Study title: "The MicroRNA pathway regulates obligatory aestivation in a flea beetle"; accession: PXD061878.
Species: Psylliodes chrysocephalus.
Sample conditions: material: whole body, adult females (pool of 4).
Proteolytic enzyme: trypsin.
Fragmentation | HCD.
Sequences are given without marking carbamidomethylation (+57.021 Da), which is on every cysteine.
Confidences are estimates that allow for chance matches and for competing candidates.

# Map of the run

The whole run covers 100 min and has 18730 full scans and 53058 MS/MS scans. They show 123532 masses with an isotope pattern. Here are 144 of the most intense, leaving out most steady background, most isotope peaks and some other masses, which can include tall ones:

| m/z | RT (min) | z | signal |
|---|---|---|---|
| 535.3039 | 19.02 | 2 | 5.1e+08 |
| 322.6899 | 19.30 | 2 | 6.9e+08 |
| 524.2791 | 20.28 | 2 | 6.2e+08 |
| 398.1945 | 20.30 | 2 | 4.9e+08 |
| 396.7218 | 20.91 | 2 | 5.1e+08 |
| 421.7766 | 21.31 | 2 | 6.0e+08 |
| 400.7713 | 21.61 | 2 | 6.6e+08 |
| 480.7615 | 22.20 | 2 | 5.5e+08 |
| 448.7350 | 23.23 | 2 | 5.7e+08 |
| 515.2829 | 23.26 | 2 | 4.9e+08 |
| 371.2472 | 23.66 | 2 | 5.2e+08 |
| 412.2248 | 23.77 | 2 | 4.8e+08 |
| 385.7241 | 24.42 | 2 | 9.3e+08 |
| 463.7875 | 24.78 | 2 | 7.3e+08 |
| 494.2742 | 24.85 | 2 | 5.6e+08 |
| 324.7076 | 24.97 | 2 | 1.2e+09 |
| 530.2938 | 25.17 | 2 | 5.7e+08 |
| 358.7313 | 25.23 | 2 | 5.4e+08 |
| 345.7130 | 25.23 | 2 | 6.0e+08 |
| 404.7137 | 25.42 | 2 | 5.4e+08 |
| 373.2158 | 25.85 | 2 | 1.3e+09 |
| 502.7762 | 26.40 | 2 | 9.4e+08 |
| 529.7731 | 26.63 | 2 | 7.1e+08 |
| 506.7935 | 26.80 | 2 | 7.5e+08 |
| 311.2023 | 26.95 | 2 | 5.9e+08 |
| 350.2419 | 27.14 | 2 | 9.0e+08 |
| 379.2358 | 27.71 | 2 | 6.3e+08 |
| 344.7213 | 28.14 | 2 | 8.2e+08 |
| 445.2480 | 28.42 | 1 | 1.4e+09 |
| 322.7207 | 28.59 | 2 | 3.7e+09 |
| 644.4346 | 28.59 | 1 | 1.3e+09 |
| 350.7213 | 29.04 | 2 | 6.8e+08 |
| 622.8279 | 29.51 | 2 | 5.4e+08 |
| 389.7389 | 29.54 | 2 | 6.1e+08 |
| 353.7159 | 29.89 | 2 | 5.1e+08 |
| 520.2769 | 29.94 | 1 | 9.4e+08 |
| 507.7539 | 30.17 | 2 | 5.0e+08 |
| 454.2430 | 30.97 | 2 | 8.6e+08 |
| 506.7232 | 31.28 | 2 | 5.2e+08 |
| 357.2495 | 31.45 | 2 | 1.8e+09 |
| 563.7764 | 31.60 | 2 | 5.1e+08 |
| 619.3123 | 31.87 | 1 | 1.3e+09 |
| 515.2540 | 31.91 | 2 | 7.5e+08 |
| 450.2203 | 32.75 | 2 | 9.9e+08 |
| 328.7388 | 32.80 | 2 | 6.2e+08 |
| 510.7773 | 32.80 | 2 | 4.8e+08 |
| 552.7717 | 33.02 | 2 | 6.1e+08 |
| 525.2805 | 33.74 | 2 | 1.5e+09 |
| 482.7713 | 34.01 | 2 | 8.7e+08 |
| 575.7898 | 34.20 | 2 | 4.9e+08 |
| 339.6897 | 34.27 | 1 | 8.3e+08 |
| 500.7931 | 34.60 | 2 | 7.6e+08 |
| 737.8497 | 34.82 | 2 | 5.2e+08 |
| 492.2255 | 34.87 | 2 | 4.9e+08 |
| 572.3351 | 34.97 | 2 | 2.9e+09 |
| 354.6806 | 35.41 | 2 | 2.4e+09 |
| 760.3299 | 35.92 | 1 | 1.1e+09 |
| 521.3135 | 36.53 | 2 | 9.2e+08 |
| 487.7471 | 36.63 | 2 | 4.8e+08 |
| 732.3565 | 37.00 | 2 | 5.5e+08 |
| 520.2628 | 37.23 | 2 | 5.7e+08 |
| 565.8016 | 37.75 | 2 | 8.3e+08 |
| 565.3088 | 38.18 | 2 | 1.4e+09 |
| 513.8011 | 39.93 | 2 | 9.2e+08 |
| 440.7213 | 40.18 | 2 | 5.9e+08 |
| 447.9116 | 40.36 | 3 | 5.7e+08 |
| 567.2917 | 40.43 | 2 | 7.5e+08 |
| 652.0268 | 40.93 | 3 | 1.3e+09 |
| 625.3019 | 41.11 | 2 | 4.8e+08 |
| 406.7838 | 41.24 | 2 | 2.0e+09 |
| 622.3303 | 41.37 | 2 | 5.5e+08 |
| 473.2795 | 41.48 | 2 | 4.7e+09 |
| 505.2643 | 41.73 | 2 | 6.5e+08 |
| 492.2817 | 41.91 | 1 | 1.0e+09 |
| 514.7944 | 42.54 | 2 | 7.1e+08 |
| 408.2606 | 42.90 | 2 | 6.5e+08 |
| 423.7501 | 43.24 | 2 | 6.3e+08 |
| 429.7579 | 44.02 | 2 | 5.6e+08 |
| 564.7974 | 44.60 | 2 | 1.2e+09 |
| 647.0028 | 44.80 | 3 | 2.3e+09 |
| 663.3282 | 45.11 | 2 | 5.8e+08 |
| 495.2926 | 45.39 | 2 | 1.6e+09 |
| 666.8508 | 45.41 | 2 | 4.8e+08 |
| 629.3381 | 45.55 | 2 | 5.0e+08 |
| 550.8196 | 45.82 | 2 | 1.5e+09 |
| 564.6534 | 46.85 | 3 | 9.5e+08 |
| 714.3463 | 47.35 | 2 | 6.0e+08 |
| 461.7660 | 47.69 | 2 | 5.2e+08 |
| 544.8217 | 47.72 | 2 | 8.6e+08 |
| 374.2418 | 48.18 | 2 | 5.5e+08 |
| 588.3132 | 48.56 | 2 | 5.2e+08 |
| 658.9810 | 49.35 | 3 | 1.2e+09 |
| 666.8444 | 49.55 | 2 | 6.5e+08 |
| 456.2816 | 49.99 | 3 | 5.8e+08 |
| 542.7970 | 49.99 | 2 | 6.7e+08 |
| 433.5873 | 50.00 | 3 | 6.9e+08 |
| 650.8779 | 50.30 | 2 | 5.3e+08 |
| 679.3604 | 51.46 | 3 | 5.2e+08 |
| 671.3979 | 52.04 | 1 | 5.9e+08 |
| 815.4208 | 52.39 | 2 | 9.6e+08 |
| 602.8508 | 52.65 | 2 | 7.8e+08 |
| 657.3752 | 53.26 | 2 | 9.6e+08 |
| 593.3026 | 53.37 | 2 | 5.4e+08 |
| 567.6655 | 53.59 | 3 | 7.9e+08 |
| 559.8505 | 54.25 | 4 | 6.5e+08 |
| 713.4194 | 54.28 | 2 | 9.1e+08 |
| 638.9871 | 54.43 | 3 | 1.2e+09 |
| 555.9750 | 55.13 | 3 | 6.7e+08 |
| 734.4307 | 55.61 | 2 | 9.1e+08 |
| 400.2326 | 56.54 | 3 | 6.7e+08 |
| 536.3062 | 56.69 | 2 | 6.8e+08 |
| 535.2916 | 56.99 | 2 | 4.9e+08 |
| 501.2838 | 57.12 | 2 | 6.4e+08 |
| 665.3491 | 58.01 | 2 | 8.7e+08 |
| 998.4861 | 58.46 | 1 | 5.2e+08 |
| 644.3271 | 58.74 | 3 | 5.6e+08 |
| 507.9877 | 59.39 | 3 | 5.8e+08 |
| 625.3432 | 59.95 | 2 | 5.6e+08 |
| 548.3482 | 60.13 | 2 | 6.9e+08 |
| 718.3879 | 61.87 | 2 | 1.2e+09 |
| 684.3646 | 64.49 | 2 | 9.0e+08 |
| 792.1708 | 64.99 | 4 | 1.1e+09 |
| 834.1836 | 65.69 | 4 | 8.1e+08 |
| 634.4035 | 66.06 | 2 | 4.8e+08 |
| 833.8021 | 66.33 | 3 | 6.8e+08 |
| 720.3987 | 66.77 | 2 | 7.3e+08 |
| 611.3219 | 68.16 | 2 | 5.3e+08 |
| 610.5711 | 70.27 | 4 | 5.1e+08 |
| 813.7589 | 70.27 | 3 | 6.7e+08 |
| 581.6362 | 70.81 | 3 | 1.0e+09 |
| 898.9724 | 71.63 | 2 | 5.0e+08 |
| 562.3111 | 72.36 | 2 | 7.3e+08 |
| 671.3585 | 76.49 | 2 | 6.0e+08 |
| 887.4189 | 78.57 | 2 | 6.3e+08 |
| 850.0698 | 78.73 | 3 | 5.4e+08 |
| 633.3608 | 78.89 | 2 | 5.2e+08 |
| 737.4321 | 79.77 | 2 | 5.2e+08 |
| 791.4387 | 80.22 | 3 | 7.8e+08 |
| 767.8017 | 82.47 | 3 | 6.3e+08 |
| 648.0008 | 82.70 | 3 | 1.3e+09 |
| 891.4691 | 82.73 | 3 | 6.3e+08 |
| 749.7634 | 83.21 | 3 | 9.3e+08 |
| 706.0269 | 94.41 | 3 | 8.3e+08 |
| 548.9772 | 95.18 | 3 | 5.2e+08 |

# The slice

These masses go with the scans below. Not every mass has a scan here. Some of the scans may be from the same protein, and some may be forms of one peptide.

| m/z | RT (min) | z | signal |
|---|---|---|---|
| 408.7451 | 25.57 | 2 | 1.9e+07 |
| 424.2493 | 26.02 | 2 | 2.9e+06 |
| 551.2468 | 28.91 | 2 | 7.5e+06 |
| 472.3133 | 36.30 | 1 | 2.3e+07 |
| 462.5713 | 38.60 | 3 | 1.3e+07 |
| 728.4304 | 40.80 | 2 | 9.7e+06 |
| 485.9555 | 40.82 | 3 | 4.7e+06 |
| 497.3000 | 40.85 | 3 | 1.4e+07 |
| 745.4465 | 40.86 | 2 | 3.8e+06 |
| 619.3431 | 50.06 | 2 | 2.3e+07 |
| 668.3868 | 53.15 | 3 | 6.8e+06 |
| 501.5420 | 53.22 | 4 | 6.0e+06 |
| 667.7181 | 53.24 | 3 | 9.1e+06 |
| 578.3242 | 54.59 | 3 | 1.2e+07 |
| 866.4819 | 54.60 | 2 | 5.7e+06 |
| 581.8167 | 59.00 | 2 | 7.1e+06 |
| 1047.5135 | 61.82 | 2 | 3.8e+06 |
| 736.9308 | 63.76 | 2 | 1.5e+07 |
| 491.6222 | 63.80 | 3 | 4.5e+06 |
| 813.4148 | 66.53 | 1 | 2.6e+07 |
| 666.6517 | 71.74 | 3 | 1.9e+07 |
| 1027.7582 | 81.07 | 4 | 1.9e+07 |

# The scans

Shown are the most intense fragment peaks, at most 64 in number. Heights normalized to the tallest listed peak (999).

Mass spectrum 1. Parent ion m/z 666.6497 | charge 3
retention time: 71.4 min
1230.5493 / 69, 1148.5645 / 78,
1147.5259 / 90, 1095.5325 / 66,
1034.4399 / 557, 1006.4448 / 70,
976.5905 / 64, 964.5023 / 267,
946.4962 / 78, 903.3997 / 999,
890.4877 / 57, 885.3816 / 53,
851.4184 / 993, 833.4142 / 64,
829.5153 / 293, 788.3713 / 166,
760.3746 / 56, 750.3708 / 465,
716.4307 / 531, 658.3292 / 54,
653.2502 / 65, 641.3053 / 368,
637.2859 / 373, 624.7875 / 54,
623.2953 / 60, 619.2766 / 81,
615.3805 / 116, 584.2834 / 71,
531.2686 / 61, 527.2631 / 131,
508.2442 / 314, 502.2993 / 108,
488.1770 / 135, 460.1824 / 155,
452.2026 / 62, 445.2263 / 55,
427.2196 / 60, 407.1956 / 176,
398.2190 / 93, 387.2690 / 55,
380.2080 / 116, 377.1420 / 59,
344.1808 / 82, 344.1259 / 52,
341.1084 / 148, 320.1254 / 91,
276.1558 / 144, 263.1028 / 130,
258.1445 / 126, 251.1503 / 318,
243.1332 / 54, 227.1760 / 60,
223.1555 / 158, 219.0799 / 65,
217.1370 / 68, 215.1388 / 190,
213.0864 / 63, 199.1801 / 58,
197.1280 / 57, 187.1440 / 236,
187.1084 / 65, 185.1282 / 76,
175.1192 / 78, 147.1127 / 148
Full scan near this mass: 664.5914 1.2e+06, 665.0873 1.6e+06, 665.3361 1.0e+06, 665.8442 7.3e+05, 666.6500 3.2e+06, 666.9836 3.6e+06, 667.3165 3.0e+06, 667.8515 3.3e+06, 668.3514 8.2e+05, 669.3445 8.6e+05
Assigned peaks:
147.11 y1
276.16 y2
407.20 y3
508.24 y4
637.29 y5
750.37 y6
851.42 y7
964.50 y8
251.15 b2
398.22 b3
527.26 b4
584.28 b5
641.31 b6
788.37 b7
903.40 b8
452.20 b8(2+)
1034.44 b9
1147.53 b10
624.79 b11(2+)
258.14 y2-H2O
619.28 y5-H2O
833.41 y7-H2O
946.50 y8-H2O
380.21 b3-H2O
623.30 b6-H2O
885.38 b8-H2O
223.16 a2
760.37 a7
1006.44 a9
187.14 int LT-CO
197.13 int LT-H2O
215.14 int LT
243.13 int LE
263.10 int FD
320.13 int GFD
344.18 int TLE
445.23 int TLET
Shortlist: {"HLFEGGFDMLTLETMEK": 0.99}
Protein: Troponin T (PSYICH_LOCUS3557, A0A9P0CL13)

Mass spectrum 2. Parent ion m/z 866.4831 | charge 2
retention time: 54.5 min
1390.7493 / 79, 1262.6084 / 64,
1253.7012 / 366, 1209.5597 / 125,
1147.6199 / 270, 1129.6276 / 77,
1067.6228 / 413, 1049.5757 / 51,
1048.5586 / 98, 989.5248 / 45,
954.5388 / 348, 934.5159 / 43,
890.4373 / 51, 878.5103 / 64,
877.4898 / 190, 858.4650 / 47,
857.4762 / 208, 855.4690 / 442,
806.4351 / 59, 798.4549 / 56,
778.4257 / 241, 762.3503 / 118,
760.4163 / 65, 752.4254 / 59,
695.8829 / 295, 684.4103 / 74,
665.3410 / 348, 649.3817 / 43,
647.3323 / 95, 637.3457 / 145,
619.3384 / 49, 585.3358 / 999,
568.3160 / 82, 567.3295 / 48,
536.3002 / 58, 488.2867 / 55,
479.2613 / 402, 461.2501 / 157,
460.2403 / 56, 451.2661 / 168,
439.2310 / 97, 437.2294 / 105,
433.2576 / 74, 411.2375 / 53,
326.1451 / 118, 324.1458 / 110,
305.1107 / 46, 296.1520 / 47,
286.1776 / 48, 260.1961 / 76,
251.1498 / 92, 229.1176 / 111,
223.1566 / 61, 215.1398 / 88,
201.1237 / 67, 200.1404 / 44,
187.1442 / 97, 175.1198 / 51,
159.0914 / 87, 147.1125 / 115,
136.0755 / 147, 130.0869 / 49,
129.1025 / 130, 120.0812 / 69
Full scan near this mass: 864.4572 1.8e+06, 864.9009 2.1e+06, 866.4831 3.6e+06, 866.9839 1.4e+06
Assigned peaks:
147.11 y1
260.20 y2
488.29 y5
585.34 y6
684.41 y7
798.45 y8
855.47 y9
954.54 y10
1067.62 y11
1253.70 y12
1390.75 y13
695.88 y13(2+)
752.43 y14(2+)
229.12 b2
479.26 b4
665.34 b5
778.43 b6
877.49 b7
934.52 b8
1048.56 b9
1147.62 b10
129.10 y1-H2O
130.09 y1-NH3
461.25 b4-H2O
647.33 b5-H2O
760.42 b6-H2O
201.12 a2
451.27 a4
637.35 a5
857.48 p-H2O(2+)
223.16 int LH-CO
251.15 int LH
296.15 int HW-CO
324.15 int HW
326.15 int PGGN
437.23 int LHW
439.23 int PGGNI
536.30 int VLHW
159.09 imm W
Shortlist: {"EVLHWLVGNVPGGNIK": 0.99}
Protein: Uncharacterized protein (PSYICH_LOCUS4481, A0A9P0G5Z2)

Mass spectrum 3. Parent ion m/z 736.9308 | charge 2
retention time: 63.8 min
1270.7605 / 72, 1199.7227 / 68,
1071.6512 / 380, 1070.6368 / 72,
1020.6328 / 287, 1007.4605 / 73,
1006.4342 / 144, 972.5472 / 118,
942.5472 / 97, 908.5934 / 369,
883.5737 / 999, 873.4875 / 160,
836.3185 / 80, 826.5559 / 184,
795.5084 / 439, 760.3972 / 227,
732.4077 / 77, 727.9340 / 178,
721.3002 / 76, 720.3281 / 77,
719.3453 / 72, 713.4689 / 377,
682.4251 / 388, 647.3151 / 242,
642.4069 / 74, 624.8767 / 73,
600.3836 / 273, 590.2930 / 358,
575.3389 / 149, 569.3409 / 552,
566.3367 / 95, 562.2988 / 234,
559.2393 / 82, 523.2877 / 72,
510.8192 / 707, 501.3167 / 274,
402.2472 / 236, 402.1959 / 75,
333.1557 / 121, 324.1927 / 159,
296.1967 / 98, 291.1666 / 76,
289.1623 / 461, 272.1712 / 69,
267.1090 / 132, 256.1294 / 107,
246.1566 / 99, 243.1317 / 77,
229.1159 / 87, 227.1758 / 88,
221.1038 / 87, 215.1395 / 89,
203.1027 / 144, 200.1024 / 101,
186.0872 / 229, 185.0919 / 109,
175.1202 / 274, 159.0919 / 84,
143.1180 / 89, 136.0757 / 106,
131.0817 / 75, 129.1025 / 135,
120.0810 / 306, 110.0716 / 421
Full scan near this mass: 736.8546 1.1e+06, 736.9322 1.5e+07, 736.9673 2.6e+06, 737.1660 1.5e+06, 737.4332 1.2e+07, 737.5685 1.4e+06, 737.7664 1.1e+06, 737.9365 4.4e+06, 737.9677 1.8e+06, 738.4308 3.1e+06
Assigned peaks:
175.12 y1
246.16 y2
402.25 y4
501.32 y5
600.38 y6
713.47 y7
826.56 y8
883.57 y9
1020.63 y10
510.82 y10(2+)
575.34 y11(2+)
624.88 y12(2+)
324.19 b3
590.29 b5
647.32 b6
760.40 b7
873.49 b8
972.55 b9
566.34 y11-H2O(2+)
296.20 a3
562.30 a5
732.41 a7
727.93 p-H2O(2+)
227.18 int LL
267.11 int EH
110.07 imm H
Shortlist: {"(pyro)-QLVEHGLLVVGVAR": 0.99}
Protein: Farnesol dehydrogenase-like (PSYICH_LOCUS7522, A0A9P0CMN1)

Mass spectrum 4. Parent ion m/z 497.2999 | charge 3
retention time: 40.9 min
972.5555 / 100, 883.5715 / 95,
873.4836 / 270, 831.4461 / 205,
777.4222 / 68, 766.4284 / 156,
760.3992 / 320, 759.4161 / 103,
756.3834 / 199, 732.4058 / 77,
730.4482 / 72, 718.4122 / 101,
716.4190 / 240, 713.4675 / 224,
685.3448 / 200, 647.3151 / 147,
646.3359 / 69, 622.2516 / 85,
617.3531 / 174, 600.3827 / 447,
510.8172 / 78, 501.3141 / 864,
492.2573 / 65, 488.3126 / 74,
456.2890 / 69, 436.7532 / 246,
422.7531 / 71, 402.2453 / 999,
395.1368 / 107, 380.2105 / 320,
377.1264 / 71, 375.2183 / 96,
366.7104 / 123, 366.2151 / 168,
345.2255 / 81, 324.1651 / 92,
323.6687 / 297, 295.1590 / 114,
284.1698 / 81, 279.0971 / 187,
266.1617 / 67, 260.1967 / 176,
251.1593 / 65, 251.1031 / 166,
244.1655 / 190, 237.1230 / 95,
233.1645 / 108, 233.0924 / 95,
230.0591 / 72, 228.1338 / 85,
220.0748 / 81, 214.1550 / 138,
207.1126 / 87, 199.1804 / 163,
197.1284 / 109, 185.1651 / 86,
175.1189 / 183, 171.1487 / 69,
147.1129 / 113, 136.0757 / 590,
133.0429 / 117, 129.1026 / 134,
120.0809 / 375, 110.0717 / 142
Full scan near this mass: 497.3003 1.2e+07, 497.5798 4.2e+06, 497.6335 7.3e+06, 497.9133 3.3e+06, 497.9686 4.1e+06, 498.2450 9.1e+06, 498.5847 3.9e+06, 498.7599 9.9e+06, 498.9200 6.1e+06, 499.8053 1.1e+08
Relative to scan 3, the neutral mass is about 17.03 Da heavier. The peaks in common include scan 3's y1, y4, y5, y6, y7, y9 and y10(2+). Shifted by that mass: that scan's b7 to 777.42.
Assigned peaks:
175.12 y1
345.23 y3
402.25 y4
501.31 y5
251.16 y5(2+)
600.38 y6
713.47 y7
883.57 y9
510.82 y10(2+)
777.42 b7
295.16 b5-H2O(2+)
646.34 b6-H2O
647.32 b6-NH3
323.67 b6-H2O(2+)
759.42 b7-H2O
760.40 b7-NH3
380.21 b7-H2O(2+)
873.48 b8-NH3
436.75 b8-H2O(2+)
972.56 b9-NH3
214.16 a2
228.13 int GVA
110.07 imm H
Shortlist: {"QLVEHGLLVVGVAR": 0.99}
Protein: Farnesol dehydrogenase-like (PSYICH_LOCUS7522, A0A9P0CMN1)

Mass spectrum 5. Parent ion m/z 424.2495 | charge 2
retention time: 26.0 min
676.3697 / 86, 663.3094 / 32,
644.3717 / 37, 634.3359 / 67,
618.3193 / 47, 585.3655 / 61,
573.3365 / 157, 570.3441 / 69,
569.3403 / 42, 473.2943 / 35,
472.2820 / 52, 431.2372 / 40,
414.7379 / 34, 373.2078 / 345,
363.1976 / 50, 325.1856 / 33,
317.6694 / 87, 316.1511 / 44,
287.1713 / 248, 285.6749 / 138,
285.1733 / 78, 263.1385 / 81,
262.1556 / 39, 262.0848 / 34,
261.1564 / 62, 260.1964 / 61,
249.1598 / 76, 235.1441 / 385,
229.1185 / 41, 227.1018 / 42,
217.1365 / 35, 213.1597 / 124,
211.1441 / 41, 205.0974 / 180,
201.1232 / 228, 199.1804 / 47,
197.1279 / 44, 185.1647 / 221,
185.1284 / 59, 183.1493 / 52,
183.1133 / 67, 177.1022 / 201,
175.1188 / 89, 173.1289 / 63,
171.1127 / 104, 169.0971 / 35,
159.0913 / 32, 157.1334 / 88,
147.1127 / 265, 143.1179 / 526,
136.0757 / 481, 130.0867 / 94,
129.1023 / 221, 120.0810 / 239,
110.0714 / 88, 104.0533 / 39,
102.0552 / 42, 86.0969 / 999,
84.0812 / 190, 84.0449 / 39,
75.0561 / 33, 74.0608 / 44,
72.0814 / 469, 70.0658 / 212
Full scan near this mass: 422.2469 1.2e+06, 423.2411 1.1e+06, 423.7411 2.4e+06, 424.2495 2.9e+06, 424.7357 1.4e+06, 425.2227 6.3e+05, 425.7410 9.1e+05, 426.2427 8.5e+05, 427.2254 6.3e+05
Assigned peaks:
147.11 y1
373.21 y3
472.28 y4
585.37 y5
263.14 b2
129.10 y1-H2O
130.09 y1-NH3
235.14 a2
185.16 int VL-CO
197.13 int VP
213.16 int VL
227.10 int PE
70.07 imm P
72.08 imm V
84.04 imm E-H2O
84.08 imm K-NH3
86.10 imm L/I
102.06 imm E
136.08 imm Y
Shortlist: {"YVLVPEK": 0.45}
Protein: PID domain-containing protein (PSYICH_LOCUS12241, A0A9P0D5W8), if the peptide is right

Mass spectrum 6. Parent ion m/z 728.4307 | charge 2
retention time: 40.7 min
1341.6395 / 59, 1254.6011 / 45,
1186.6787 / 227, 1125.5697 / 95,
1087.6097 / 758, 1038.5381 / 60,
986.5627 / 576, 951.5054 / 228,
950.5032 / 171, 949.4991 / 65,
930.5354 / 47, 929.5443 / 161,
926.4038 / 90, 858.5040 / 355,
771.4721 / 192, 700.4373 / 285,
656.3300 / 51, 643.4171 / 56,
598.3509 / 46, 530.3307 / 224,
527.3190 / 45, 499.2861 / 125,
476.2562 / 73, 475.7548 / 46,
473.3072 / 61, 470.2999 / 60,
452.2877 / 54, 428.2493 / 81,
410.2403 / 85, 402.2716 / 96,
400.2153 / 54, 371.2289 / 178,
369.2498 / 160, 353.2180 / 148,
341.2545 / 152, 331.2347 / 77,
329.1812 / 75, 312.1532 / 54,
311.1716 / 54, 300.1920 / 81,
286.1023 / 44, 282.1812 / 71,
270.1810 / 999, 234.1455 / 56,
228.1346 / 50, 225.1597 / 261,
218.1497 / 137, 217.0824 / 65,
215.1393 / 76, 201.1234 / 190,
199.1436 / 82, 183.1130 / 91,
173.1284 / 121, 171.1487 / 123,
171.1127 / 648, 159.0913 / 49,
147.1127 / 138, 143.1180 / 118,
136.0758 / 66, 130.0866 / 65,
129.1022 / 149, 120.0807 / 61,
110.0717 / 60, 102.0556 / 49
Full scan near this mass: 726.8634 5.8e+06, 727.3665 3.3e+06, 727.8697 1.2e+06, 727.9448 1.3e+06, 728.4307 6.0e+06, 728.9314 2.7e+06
Assigned peaks:
147.11 y1
218.15 y2
331.23 y3
402.27 y4
473.31 y5
530.33 y6
643.42 y7
700.44 y8
771.47 y9
858.50 y10
929.54 y11
986.56 y12
1087.61 y13
1186.68 y14
171.11 b2
270.18 b3
369.25 b4
470.30 b5
527.32 b6
598.35 b7
129.10 y1-H2O
130.09 y1-NH3
201.12 y2-NH3
452.29 b5-H2O
143.12 a2
341.25 a4
171.15 int VV-CO
199.14 int VV
228.13 int GIG
282.18 int VVT-H2O
300.19 int VVT
329.18 int VTGA
371.23 int AVVT
Shortlist: {"VAVVTGASAGIGAAIAK": 0.99}
Protein: Farnesol dehydrogenase-like (PSYICH_LOCUS7522, A0A9P0CMN1)

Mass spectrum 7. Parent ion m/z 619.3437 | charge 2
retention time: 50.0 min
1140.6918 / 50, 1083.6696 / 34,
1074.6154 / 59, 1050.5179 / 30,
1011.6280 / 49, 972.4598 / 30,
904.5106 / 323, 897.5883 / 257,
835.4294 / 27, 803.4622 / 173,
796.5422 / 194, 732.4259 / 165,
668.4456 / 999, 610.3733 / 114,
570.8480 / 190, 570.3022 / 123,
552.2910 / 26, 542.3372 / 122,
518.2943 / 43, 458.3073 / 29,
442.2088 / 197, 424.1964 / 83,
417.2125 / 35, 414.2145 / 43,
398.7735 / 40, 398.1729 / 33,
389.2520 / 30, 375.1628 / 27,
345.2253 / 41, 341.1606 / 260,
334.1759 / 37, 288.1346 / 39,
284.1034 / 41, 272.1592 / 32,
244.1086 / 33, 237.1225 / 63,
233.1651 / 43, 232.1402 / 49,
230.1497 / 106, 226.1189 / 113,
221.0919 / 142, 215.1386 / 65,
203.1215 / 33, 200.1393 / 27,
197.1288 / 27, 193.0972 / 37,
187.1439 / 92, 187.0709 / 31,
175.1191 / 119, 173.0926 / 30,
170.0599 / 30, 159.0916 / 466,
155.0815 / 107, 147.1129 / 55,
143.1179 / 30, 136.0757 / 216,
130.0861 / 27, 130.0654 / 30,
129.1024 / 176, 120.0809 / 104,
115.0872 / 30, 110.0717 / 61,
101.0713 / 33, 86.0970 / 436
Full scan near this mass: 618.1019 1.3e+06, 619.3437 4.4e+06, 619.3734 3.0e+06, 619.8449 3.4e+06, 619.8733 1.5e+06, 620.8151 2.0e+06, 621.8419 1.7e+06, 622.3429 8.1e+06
Assigned peaks:
175.12 y1
389.25 y3
518.29 y4
732.43 y6
803.46 y7
904.51 y8
1074.62 y10
221.09 b2
334.18 b3
417.21 b4-H2O
193.10 a2
272.16 int GIT
86.10 imm L/I
136.08 imm Y
Shortlist: {"YGITALTETLR": 0.99}
Protein: Farnesol dehydrogenase-like (PSYICH_LOCUS7522, A0A9P0CMN1)

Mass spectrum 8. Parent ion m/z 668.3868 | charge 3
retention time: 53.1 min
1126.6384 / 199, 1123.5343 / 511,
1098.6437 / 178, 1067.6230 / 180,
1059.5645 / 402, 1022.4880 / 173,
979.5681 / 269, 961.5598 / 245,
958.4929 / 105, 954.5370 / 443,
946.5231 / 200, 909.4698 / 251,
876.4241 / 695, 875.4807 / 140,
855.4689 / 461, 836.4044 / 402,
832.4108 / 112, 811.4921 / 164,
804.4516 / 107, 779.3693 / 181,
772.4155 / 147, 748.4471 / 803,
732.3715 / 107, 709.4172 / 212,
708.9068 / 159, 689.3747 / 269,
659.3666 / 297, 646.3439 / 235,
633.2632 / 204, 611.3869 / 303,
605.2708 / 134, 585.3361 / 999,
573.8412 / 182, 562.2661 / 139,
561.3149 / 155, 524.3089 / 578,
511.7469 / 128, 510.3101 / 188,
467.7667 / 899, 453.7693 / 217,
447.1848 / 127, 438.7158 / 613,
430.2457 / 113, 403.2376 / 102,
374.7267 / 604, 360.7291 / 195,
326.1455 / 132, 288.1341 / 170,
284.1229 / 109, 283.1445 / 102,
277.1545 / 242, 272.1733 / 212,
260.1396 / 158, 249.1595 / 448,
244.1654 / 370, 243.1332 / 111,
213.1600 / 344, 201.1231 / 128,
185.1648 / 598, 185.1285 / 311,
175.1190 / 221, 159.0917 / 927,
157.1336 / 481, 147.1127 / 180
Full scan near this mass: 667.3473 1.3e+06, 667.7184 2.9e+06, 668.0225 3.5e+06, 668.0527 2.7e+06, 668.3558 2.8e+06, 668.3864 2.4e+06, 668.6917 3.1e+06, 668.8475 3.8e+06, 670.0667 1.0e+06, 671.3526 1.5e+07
Assigned peaks:
147.11 y1
585.34 y6
855.47 y9
954.54 y10
1067.62 y11
611.39 b5
748.45 b6
374.73 b6(2+)
467.77 b7(2+)
524.31 b8(2+)
573.84 b9(2+)
708.91 b12(2+)
326.15 int PGGN
159.09 imm W
Shortlist: {"LREVLHWLVGNVPGGNIK via the M+2 peak": 0.90}
Protein: Uncharacterized protein (PSYICH_LOCUS4481, A0A9P0G5Z2)

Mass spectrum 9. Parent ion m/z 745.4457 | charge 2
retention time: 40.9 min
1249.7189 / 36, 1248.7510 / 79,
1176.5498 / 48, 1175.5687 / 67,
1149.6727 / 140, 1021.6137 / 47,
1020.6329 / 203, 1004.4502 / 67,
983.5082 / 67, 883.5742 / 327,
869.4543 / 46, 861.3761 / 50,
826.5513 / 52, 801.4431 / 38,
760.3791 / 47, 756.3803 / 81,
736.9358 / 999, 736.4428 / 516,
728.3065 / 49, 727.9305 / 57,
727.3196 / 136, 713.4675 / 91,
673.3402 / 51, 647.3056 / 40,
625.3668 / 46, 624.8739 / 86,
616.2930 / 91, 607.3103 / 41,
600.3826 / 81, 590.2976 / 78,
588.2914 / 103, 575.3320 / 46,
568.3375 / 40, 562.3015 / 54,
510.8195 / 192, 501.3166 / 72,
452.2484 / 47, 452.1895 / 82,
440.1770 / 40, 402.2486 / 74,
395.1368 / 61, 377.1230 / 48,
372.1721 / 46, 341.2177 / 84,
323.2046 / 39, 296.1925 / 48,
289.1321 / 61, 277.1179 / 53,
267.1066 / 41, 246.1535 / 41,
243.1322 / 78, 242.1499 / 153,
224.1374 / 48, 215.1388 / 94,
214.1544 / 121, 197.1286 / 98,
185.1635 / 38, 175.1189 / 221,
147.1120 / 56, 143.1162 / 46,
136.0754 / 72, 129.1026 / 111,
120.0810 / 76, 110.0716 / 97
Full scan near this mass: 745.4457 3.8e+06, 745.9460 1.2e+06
The same neutral mass as scan 4, in a different charge state and at about the same time. Shared peaks include that scan's y1, y4, y5, y6, y7, y9 and y10(2+).
Assigned peaks:
175.12 y1
246.15 y2
402.25 y4
501.32 y5
600.38 y6
713.47 y7
826.55 y8
883.57 y9
1020.63 y10
510.82 y10(2+)
1149.67 y11
1248.75 y12
624.87 y12(2+)
242.15 b2
341.22 b3
224.14 b2-H2O
323.20 b3-H2O
452.25 b4-H2O
590.30 b5-NH3
214.15 a2
736.44 p-H2O(2+)
736.94 p-NH3(2+)
267.11 int EH
110.07 imm H
Shortlist: {"QLVEHGLLVVGVAR": 0.99}
Protein: Farnesol dehydrogenase-like (PSYICH_LOCUS7522, A0A9P0CMN1)

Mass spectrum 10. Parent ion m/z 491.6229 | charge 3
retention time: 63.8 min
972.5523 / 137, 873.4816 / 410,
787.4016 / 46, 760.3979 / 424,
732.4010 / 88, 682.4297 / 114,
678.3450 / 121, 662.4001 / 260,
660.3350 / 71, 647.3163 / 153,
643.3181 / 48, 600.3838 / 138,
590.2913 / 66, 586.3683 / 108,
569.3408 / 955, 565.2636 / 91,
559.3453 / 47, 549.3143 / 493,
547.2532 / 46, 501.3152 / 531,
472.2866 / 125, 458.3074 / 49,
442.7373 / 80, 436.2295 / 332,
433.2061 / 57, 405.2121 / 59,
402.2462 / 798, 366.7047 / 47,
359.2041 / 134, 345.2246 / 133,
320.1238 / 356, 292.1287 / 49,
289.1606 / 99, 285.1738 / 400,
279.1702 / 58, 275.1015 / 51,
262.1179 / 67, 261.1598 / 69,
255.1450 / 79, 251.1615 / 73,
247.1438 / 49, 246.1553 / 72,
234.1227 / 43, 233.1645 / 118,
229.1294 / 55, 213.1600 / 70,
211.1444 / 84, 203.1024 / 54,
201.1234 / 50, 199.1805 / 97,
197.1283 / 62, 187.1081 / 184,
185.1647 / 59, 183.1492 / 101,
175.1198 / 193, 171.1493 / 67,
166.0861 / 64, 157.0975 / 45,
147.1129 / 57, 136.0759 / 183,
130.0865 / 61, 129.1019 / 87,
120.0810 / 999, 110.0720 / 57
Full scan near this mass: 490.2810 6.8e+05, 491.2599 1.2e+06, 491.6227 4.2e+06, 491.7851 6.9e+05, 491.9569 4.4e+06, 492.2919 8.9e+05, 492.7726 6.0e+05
Same neutral mass as scan 3, at another charge and at about the same time. Recurring here: scan 3's b7, b8, b9, y1, y2, y4, y5 and y6.
Assigned peaks:
175.12 y1
246.16 y2
345.22 y3
402.25 y4
501.32 y5
251.16 y5(2+)
600.38 y6
590.29 b5
647.32 b6
760.40 b7
873.48 b8
972.55 b9
229.13 y2-NH3
197.13 a2
732.40 a7
110.07 imm H
Shortlist: {"(pyro)-QLVEHGLLVVGVAR": 0.99}
Protein: Farnesol dehydrogenase-like (PSYICH_LOCUS7522, A0A9P0CMN1)

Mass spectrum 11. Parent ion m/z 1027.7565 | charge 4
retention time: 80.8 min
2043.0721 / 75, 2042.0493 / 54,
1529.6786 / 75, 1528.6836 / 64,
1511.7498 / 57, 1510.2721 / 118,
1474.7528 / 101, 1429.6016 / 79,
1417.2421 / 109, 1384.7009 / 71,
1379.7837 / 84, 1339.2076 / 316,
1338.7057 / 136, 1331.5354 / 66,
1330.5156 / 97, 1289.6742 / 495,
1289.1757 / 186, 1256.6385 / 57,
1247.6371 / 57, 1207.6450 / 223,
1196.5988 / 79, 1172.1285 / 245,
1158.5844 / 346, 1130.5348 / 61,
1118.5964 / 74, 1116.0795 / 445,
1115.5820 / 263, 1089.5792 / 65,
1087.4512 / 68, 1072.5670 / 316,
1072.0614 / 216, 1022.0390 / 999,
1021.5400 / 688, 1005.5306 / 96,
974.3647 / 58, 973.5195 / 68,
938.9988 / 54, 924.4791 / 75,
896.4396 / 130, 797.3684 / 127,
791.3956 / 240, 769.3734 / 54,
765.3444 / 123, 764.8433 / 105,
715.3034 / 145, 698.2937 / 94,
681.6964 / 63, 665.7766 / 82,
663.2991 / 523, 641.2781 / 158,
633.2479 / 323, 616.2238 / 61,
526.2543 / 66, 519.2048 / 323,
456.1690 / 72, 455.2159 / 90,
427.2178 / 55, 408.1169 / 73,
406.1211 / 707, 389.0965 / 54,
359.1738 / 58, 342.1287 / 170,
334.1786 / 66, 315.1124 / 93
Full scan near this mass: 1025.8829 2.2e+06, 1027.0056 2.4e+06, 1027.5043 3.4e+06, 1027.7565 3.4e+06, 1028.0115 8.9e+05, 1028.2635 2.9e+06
Assigned peaks:
663.30 y6
791.40 y7
1005.53 y9
1118.60 y10
1247.64 y11
1384.70 y12
924.48 y16(2+)
2042.05 y18
1021.54 y18(2+)
1072.06 y19(2+)
1115.58 y20(2+)
1172.13 y21(2+)
1207.65 y22(2+)
1289.18 y23(2+)
1338.71 y24(2+)
406.12 b3
519.20 b4
633.25 b5
974.36 b8
1087.45 b9
1330.52 b12
1429.60 b13
1528.68 b14
389.10 b3-NH3
616.22 b5-NH3
334.18 int VYA
342.13 int PED
359.17 int MLN
455.22 int PEDI
456.17 int NPED
526.25 int PEDIA
641.28 int PEDIAD
1022.04 y18(2+) 13C
1072.57 y19(2+) 13C
1116.08 y20(2+) 13C
1289.67 y23(2+) 13C
1339.21 y24(2+) 13C
1529.68 b14 13C
Shortlist: {"NCMLNPEDIADGVVYALSTPPHVQVHEITIKPVGEDF via the M+3 peak": 0.98}
Protein: Farnesol dehydrogenase-like (PSYICH_LOCUS7522, A0A9P0CMN1)

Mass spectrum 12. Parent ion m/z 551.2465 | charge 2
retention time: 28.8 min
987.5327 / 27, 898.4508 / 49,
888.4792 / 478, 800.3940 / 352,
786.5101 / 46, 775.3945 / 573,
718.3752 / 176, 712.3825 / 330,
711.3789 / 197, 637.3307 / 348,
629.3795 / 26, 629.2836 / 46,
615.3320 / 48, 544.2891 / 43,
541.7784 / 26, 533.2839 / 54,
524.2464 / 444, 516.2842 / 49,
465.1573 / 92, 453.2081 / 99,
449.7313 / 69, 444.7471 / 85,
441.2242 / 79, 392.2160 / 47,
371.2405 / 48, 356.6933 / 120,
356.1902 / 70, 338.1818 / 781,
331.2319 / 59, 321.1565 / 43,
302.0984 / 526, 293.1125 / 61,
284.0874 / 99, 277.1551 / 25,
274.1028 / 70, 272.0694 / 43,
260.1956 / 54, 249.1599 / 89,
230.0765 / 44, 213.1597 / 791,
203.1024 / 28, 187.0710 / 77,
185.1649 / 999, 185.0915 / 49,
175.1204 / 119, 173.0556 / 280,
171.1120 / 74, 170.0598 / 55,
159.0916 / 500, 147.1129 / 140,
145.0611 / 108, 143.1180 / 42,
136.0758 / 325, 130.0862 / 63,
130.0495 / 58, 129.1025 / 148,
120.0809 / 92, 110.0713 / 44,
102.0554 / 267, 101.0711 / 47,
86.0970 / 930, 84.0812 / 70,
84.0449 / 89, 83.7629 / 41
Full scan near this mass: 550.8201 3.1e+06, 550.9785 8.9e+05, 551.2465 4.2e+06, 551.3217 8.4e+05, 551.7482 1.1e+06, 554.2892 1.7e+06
Assigned peaks:
175.12 y1
338.18 y2
453.21 y3
524.25 y4
637.33 y5
800.39 y6
173.06 b2
302.10 b3
465.16 b4
321.16 y2-NH3
284.09 b3-H2O
145.06 a2
274.10 a3
187.07 int GE
249.16 int YI-CO
277.16 int YI
293.11 int EY
84.04 imm E-H2O
86.10 imm L/I
102.06 imm E
136.08 imm Y
Shortlist: {"DGEYIADYR": 0.99}
Protein: Uncharacterized protein (PSYICH_LOCUS4481, A0A9P0G5Z2)

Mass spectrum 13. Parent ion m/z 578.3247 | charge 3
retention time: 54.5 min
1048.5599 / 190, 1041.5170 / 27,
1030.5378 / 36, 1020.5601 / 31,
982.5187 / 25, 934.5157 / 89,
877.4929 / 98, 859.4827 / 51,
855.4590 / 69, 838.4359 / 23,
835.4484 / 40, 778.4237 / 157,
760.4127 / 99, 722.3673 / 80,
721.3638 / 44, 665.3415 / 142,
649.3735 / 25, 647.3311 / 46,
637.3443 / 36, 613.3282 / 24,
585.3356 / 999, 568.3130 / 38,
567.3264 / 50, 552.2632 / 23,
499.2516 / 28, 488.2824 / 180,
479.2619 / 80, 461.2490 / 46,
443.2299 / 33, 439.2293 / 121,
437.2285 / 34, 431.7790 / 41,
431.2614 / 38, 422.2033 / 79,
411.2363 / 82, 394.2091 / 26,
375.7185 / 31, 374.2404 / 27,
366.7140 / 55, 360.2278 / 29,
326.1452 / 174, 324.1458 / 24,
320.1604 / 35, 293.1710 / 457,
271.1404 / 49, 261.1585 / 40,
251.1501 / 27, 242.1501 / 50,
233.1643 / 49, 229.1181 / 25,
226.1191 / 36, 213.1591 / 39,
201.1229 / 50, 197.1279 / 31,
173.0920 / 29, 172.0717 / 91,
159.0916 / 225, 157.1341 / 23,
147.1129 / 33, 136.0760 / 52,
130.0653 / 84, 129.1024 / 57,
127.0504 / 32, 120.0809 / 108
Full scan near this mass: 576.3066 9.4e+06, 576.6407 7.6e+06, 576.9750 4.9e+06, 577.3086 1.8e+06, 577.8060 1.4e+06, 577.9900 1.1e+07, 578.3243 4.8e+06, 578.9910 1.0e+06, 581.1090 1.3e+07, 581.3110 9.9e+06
Assigned peaks:
147.11 y1
374.24 y3
431.26 y4
488.28 y5
585.34 y6
293.17 y6(2+)
229.12 b2
479.26 b4
665.34 b5
778.42 b6
877.49 b7
934.52 b8
1048.56 b9
129.10 y1-H2O
568.31 y6-NH3
838.44 y9-NH3
461.25 b4-H2O
647.33 b5-H2O
760.41 b6-H2O
859.48 b7-H2O
1030.54 b9-H2O
201.12 a2
637.34 a5
1020.56 a9
172.07 int GN
197.13 int VP
213.16 int VL
251.15 int LH
271.14 int VGN
324.15 int HW
326.15 int PGGN
437.23 int LHW
439.23 int PGGNI
159.09 imm W
Shortlist: {"EVLHWLVGNVPGGNIK via the M+1 peak": 0.99}
Protein: Uncharacterized protein (PSYICH_LOCUS4481, A0A9P0G5Z2)

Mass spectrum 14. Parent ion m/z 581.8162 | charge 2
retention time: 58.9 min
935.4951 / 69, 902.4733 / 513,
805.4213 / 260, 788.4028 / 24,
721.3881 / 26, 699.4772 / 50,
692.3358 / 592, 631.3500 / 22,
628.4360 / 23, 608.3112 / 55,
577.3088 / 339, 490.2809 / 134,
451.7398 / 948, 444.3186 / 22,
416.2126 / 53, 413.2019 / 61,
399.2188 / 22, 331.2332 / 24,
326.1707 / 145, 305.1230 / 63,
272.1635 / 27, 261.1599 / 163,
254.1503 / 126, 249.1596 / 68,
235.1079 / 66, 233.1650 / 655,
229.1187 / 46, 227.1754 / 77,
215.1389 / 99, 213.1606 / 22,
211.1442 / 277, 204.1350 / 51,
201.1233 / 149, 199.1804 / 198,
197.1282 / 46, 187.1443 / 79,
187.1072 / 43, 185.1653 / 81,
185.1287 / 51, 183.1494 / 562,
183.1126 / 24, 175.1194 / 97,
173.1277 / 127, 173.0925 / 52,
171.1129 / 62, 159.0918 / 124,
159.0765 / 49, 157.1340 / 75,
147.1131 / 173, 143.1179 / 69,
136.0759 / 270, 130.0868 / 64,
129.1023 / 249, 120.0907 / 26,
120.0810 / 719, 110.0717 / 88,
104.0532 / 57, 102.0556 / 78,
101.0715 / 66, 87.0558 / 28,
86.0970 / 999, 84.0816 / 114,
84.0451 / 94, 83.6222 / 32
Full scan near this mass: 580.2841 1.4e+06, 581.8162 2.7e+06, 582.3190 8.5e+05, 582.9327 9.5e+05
Assigned peaks:
175.12 y1
490.28 y4
577.31 y5
692.34 y6
805.42 y7
902.47 y8
451.74 y8(2+)
261.16 b2
233.17 a2
183.15 int LP-CO
201.12 int LD-CO
211.14 int LP
229.12 int LD
326.17 int PLD
413.20 int PLDS
86.10 imm L/I
120.08 imm F
Shortlist: {"FLPLDSPFAR": 0.99}
Protein: PID domain-containing protein (PSYICH_LOCUS12241, A0A9P0D5W8)

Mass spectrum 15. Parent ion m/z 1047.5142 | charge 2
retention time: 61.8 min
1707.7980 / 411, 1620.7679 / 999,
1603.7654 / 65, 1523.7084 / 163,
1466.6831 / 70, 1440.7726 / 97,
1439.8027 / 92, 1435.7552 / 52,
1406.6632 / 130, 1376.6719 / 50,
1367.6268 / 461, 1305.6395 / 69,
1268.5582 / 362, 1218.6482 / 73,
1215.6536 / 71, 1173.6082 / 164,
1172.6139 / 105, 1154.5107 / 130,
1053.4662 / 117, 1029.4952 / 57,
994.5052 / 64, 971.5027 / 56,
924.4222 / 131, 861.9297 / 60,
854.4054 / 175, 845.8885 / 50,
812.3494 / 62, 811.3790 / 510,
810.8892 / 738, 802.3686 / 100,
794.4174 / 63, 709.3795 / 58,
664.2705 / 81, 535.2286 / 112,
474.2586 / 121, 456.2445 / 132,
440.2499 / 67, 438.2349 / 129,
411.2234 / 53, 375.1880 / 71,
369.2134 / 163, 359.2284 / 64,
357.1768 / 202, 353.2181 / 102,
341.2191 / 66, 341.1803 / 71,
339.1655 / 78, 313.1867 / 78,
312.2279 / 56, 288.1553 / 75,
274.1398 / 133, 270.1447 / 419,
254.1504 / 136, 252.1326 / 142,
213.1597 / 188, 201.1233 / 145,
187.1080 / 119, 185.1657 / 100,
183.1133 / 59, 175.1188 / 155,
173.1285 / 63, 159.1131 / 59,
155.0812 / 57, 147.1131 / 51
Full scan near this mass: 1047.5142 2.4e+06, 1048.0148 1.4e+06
Assigned peaks:
175.12 y1
535.23 y4
664.27 y5
924.42 y7
1053.47 y8
1154.51 y9
1268.56 y10
1367.63 y11
1466.68 y12
1523.71 y13
1620.77 y14
810.89 y14(2+)
1707.80 y15
854.41 y15(2+)
201.12 b2
288.16 b3
474.26 b5
802.37 y14-NH3(2+)
845.89 y15-NH3(2+)
183.11 b2-H2O
270.14 b3-H2O
369.21 b4-H2O
456.24 b5-H2O
173.13 a2
155.08 int PG
159.11 int SV-CO
187.11 int SV
254.15 int PGV
274.14 int SVS
313.19 int VVN
341.18 int VSPG
353.22 int PGVV
375.19 int TSVS
Shortlist: {"VTSVSPGVVNTEIFENMDR": 0.99}
Protein: Farnesol dehydrogenase-like (PSYICH_LOCUS7522, A0A9P0CMN1)

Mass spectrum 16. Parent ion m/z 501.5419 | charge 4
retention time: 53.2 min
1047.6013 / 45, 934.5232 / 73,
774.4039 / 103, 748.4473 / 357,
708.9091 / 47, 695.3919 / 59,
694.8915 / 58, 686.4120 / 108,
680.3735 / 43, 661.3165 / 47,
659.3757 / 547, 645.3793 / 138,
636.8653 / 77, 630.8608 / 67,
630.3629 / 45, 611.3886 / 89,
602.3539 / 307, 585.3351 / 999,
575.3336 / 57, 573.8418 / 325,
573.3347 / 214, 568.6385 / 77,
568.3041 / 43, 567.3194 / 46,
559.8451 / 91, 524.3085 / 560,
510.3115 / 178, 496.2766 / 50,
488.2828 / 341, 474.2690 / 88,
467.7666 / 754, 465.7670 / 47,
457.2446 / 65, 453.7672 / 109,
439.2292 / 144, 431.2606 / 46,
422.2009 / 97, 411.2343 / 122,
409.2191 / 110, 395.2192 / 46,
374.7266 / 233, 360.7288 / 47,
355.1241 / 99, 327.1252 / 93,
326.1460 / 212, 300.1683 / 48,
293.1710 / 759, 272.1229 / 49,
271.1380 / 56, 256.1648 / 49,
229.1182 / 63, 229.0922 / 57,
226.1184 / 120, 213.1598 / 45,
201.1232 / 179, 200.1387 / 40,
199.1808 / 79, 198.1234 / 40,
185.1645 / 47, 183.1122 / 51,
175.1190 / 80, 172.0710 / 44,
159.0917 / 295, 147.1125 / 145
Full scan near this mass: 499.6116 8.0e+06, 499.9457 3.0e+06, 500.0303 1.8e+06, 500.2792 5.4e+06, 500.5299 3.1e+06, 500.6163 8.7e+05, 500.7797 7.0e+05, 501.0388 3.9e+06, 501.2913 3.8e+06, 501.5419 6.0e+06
Assigned peaks:
147.11 y1
431.26 y4
488.28 y5
585.34 y6
293.17 y6(2+)
611.39 b5
748.45 b6
374.73 b6(2+)
934.52 b7
467.77 b7(2+)
1047.60 b8
524.31 b8(2+)
573.84 b9(2+)
602.35 b10(2+)
659.38 b11(2+)
708.91 b12(2+)
568.30 y6-NH3
172.07 int GN
185.16 int VL-CO
201.12 int EV-CO
213.16 int VL
229.09 int GGN
229.12 int EV
271.14 int VGN
300.17 int WL
326.15 int PGGN
439.23 int PGGNI
159.09 imm W
Shortlist: {"LREVLHWLVGNVPGGNIK via the M+2 peak": 0.99}
Protein: Uncharacterized protein (PSYICH_LOCUS4481, A0A9P0G5Z2)

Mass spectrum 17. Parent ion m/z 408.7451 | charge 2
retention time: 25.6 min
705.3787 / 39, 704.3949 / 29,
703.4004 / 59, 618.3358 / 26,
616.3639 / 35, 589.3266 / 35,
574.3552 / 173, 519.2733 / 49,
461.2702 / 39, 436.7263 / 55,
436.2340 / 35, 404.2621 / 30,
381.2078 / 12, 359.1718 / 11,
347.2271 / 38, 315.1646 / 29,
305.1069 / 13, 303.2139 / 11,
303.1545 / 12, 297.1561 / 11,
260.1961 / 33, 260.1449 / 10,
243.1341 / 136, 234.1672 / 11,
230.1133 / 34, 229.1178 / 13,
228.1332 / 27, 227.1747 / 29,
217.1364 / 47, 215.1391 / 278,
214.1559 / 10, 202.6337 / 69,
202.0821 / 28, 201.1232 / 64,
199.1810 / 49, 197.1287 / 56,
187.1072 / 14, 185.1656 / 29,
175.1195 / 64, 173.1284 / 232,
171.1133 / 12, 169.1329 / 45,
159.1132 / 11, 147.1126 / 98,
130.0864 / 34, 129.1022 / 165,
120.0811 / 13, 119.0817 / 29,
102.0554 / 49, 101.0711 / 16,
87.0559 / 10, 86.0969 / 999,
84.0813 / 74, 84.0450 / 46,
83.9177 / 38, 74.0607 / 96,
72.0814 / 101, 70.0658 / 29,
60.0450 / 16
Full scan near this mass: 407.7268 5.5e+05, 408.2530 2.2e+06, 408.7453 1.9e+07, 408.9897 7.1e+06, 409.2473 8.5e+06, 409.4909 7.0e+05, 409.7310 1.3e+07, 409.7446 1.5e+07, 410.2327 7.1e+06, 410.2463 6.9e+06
Assigned peaks:
147.11 y1
260.20 y2
347.23 y3
461.27 y4
574.36 y5
703.40 y6
243.13 b2
129.10 y1-H2O
130.09 y1-NH3
215.14 a2
173.13 int SL-CO
201.12 int SL
202.08 int NS
228.13 int IN
297.16 int INS-H2O
315.16 int INS
60.05 imm S
84.05 imm E-H2O
84.08 imm K-NH3
86.10 imm L/I
87.06 imm N
102.06 imm E
Shortlist: {"LEINSLK": 0.80, "IEINSLK": 0.20}
Protein: Farnesol dehydrogenase-like (PSYICH_LOCUS7522, A0A9P0CMN1)

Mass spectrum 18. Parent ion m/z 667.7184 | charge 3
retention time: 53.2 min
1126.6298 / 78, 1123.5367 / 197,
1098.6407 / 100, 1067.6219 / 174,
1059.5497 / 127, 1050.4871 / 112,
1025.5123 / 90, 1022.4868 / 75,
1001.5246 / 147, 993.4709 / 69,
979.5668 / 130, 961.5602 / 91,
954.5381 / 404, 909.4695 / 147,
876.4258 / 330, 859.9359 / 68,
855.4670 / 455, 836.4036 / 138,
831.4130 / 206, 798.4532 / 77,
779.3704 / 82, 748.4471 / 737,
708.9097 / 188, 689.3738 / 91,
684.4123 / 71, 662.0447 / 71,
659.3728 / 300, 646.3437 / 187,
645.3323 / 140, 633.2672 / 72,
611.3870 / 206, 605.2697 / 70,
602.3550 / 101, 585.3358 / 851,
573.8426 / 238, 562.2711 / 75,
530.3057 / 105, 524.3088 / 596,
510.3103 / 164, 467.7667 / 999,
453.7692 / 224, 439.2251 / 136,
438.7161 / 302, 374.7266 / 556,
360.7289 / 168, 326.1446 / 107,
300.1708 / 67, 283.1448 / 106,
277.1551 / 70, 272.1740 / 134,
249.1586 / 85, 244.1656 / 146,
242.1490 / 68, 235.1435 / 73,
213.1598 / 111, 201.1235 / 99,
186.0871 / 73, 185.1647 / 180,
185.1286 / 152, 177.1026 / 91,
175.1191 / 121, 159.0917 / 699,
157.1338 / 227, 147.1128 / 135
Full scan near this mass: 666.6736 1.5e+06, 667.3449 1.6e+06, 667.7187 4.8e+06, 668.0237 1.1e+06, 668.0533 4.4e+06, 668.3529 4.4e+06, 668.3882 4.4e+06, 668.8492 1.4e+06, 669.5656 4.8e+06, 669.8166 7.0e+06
Against scan 2, the neutral mass is about 269.18 Da heavier. Recurring here: scan 2's y1, y6, y8, y9, y10 and y11. Shifted by that mass: that scan's b4 to 748.45 (b6 here).
Assigned peaks:
147.11 y1
585.34 y6
798.45 y8
855.47 y9
954.54 y10
1067.62 y11
611.39 b5
748.45 b6
374.73 b6(2+)
467.77 b7(2+)
524.31 b8(2+)
573.84 b9(2+)
602.36 b10(2+)
659.37 b11(2+)
708.91 b12(2+)
662.04 p-NH3(3+)
185.16 int VL-CO
213.16 int VL
272.17 int WL-CO
300.17 int WL
326.14 int PGGN
159.09 imm W
Shortlist: {"LREVLHWLVGNVPGGNIK": 0.99}
Protein: Uncharacterized protein (PSYICH_LOCUS4481, A0A9P0G5Z2)

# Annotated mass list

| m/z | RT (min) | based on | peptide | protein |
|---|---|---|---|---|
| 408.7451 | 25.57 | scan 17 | LEINSLK (I or L uncertain) | Farnesol dehydrogenase-like (A0A9P0CMN1) |
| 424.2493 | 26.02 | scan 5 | YVLVPEK (only a guess) | PID domain-containing protein (A0A9P0D5W8), if the peptide is right |
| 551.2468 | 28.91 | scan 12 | DGEYIADYR | Uncharacterized protein (A0A9P0G5Z2) |
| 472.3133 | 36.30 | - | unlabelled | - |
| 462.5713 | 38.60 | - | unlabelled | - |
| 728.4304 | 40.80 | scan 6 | VAVVTGASAGIGAAIAK | Farnesol dehydrogenase-like (A0A9P0CMN1) |
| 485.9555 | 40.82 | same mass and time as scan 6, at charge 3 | VAVVTGASAGIGAAIAK | Farnesol dehydrogenase-like (A0A9P0CMN1) |
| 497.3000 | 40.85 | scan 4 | QLVEHGLLVVGVAR | Farnesol dehydrogenase-like (A0A9P0CMN1) |
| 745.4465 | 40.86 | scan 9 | QLVEHGLLVVGVAR | Farnesol dehydrogenase-like (A0A9P0CMN1) |
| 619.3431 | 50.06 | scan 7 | YGITALTETLR | Farnesol dehydrogenase-like (A0A9P0CMN1) |
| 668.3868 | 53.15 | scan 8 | LREVLHWLVGNVPGGNIK via the M+2 peak | Uncharacterized protein (A0A9P0G5Z2) |
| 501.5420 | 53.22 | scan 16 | LREVLHWLVGNVPGGNIK via the M+2 peak | Uncharacterized protein (A0A9P0G5Z2) |
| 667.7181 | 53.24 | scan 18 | LREVLHWLVGNVPGGNIK | Uncharacterized protein (A0A9P0G5Z2) |
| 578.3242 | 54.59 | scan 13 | EVLHWLVGNVPGGNIK via the M+1 peak | Uncharacterized protein (A0A9P0G5Z2) |
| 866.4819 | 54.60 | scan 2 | EVLHWLVGNVPGGNIK | Uncharacterized protein (A0A9P0G5Z2) |
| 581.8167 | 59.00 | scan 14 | FLPLDSPFAR | PID domain-containing protein (A0A9P0D5W8) |
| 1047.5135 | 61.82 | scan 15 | VTSVSPGVVNTEIFENMDR | Farnesol dehydrogenase-like (A0A9P0CMN1) |
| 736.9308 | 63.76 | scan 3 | (pyro)-QLVEHGLLVVGVAR | Farnesol dehydrogenase-like (A0A9P0CMN1) |
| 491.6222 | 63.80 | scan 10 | (pyro)-QLVEHGLLVVGVAR | Farnesol dehydrogenase-like (A0A9P0CMN1) |
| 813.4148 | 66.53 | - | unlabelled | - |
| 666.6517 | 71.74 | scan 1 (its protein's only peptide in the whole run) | HLFEGGFDMLTLETMEK | Troponin T (A0A9P0CL13) (rests on one peptide) |
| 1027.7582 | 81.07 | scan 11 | NCMLNPEDIADGVVYALSTPPHVQVHEITIKPVGEDF via the M+3 peak | Farnesol dehydrogenase-like (A0A9P0CMN1) |

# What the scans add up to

- Scans 2, 8, 12, 13, 16 and 18: 3 peptides of Uncharacterized protein (PSYICH_LOCUS4481, A0A9P0G5Z2). These scans cover residues 100-126 of its 199 residues.
- Scans 3, 4, 6, 7, 9, 10, 11, 15 and 17: 6 peptides of Farnesol dehydrogenase-like (PSYICH_LOCUS7522, A0A9P0CMN1). These scans cover residues 12-42, 167-184, 189-207 and 215-251 of its 251 residues.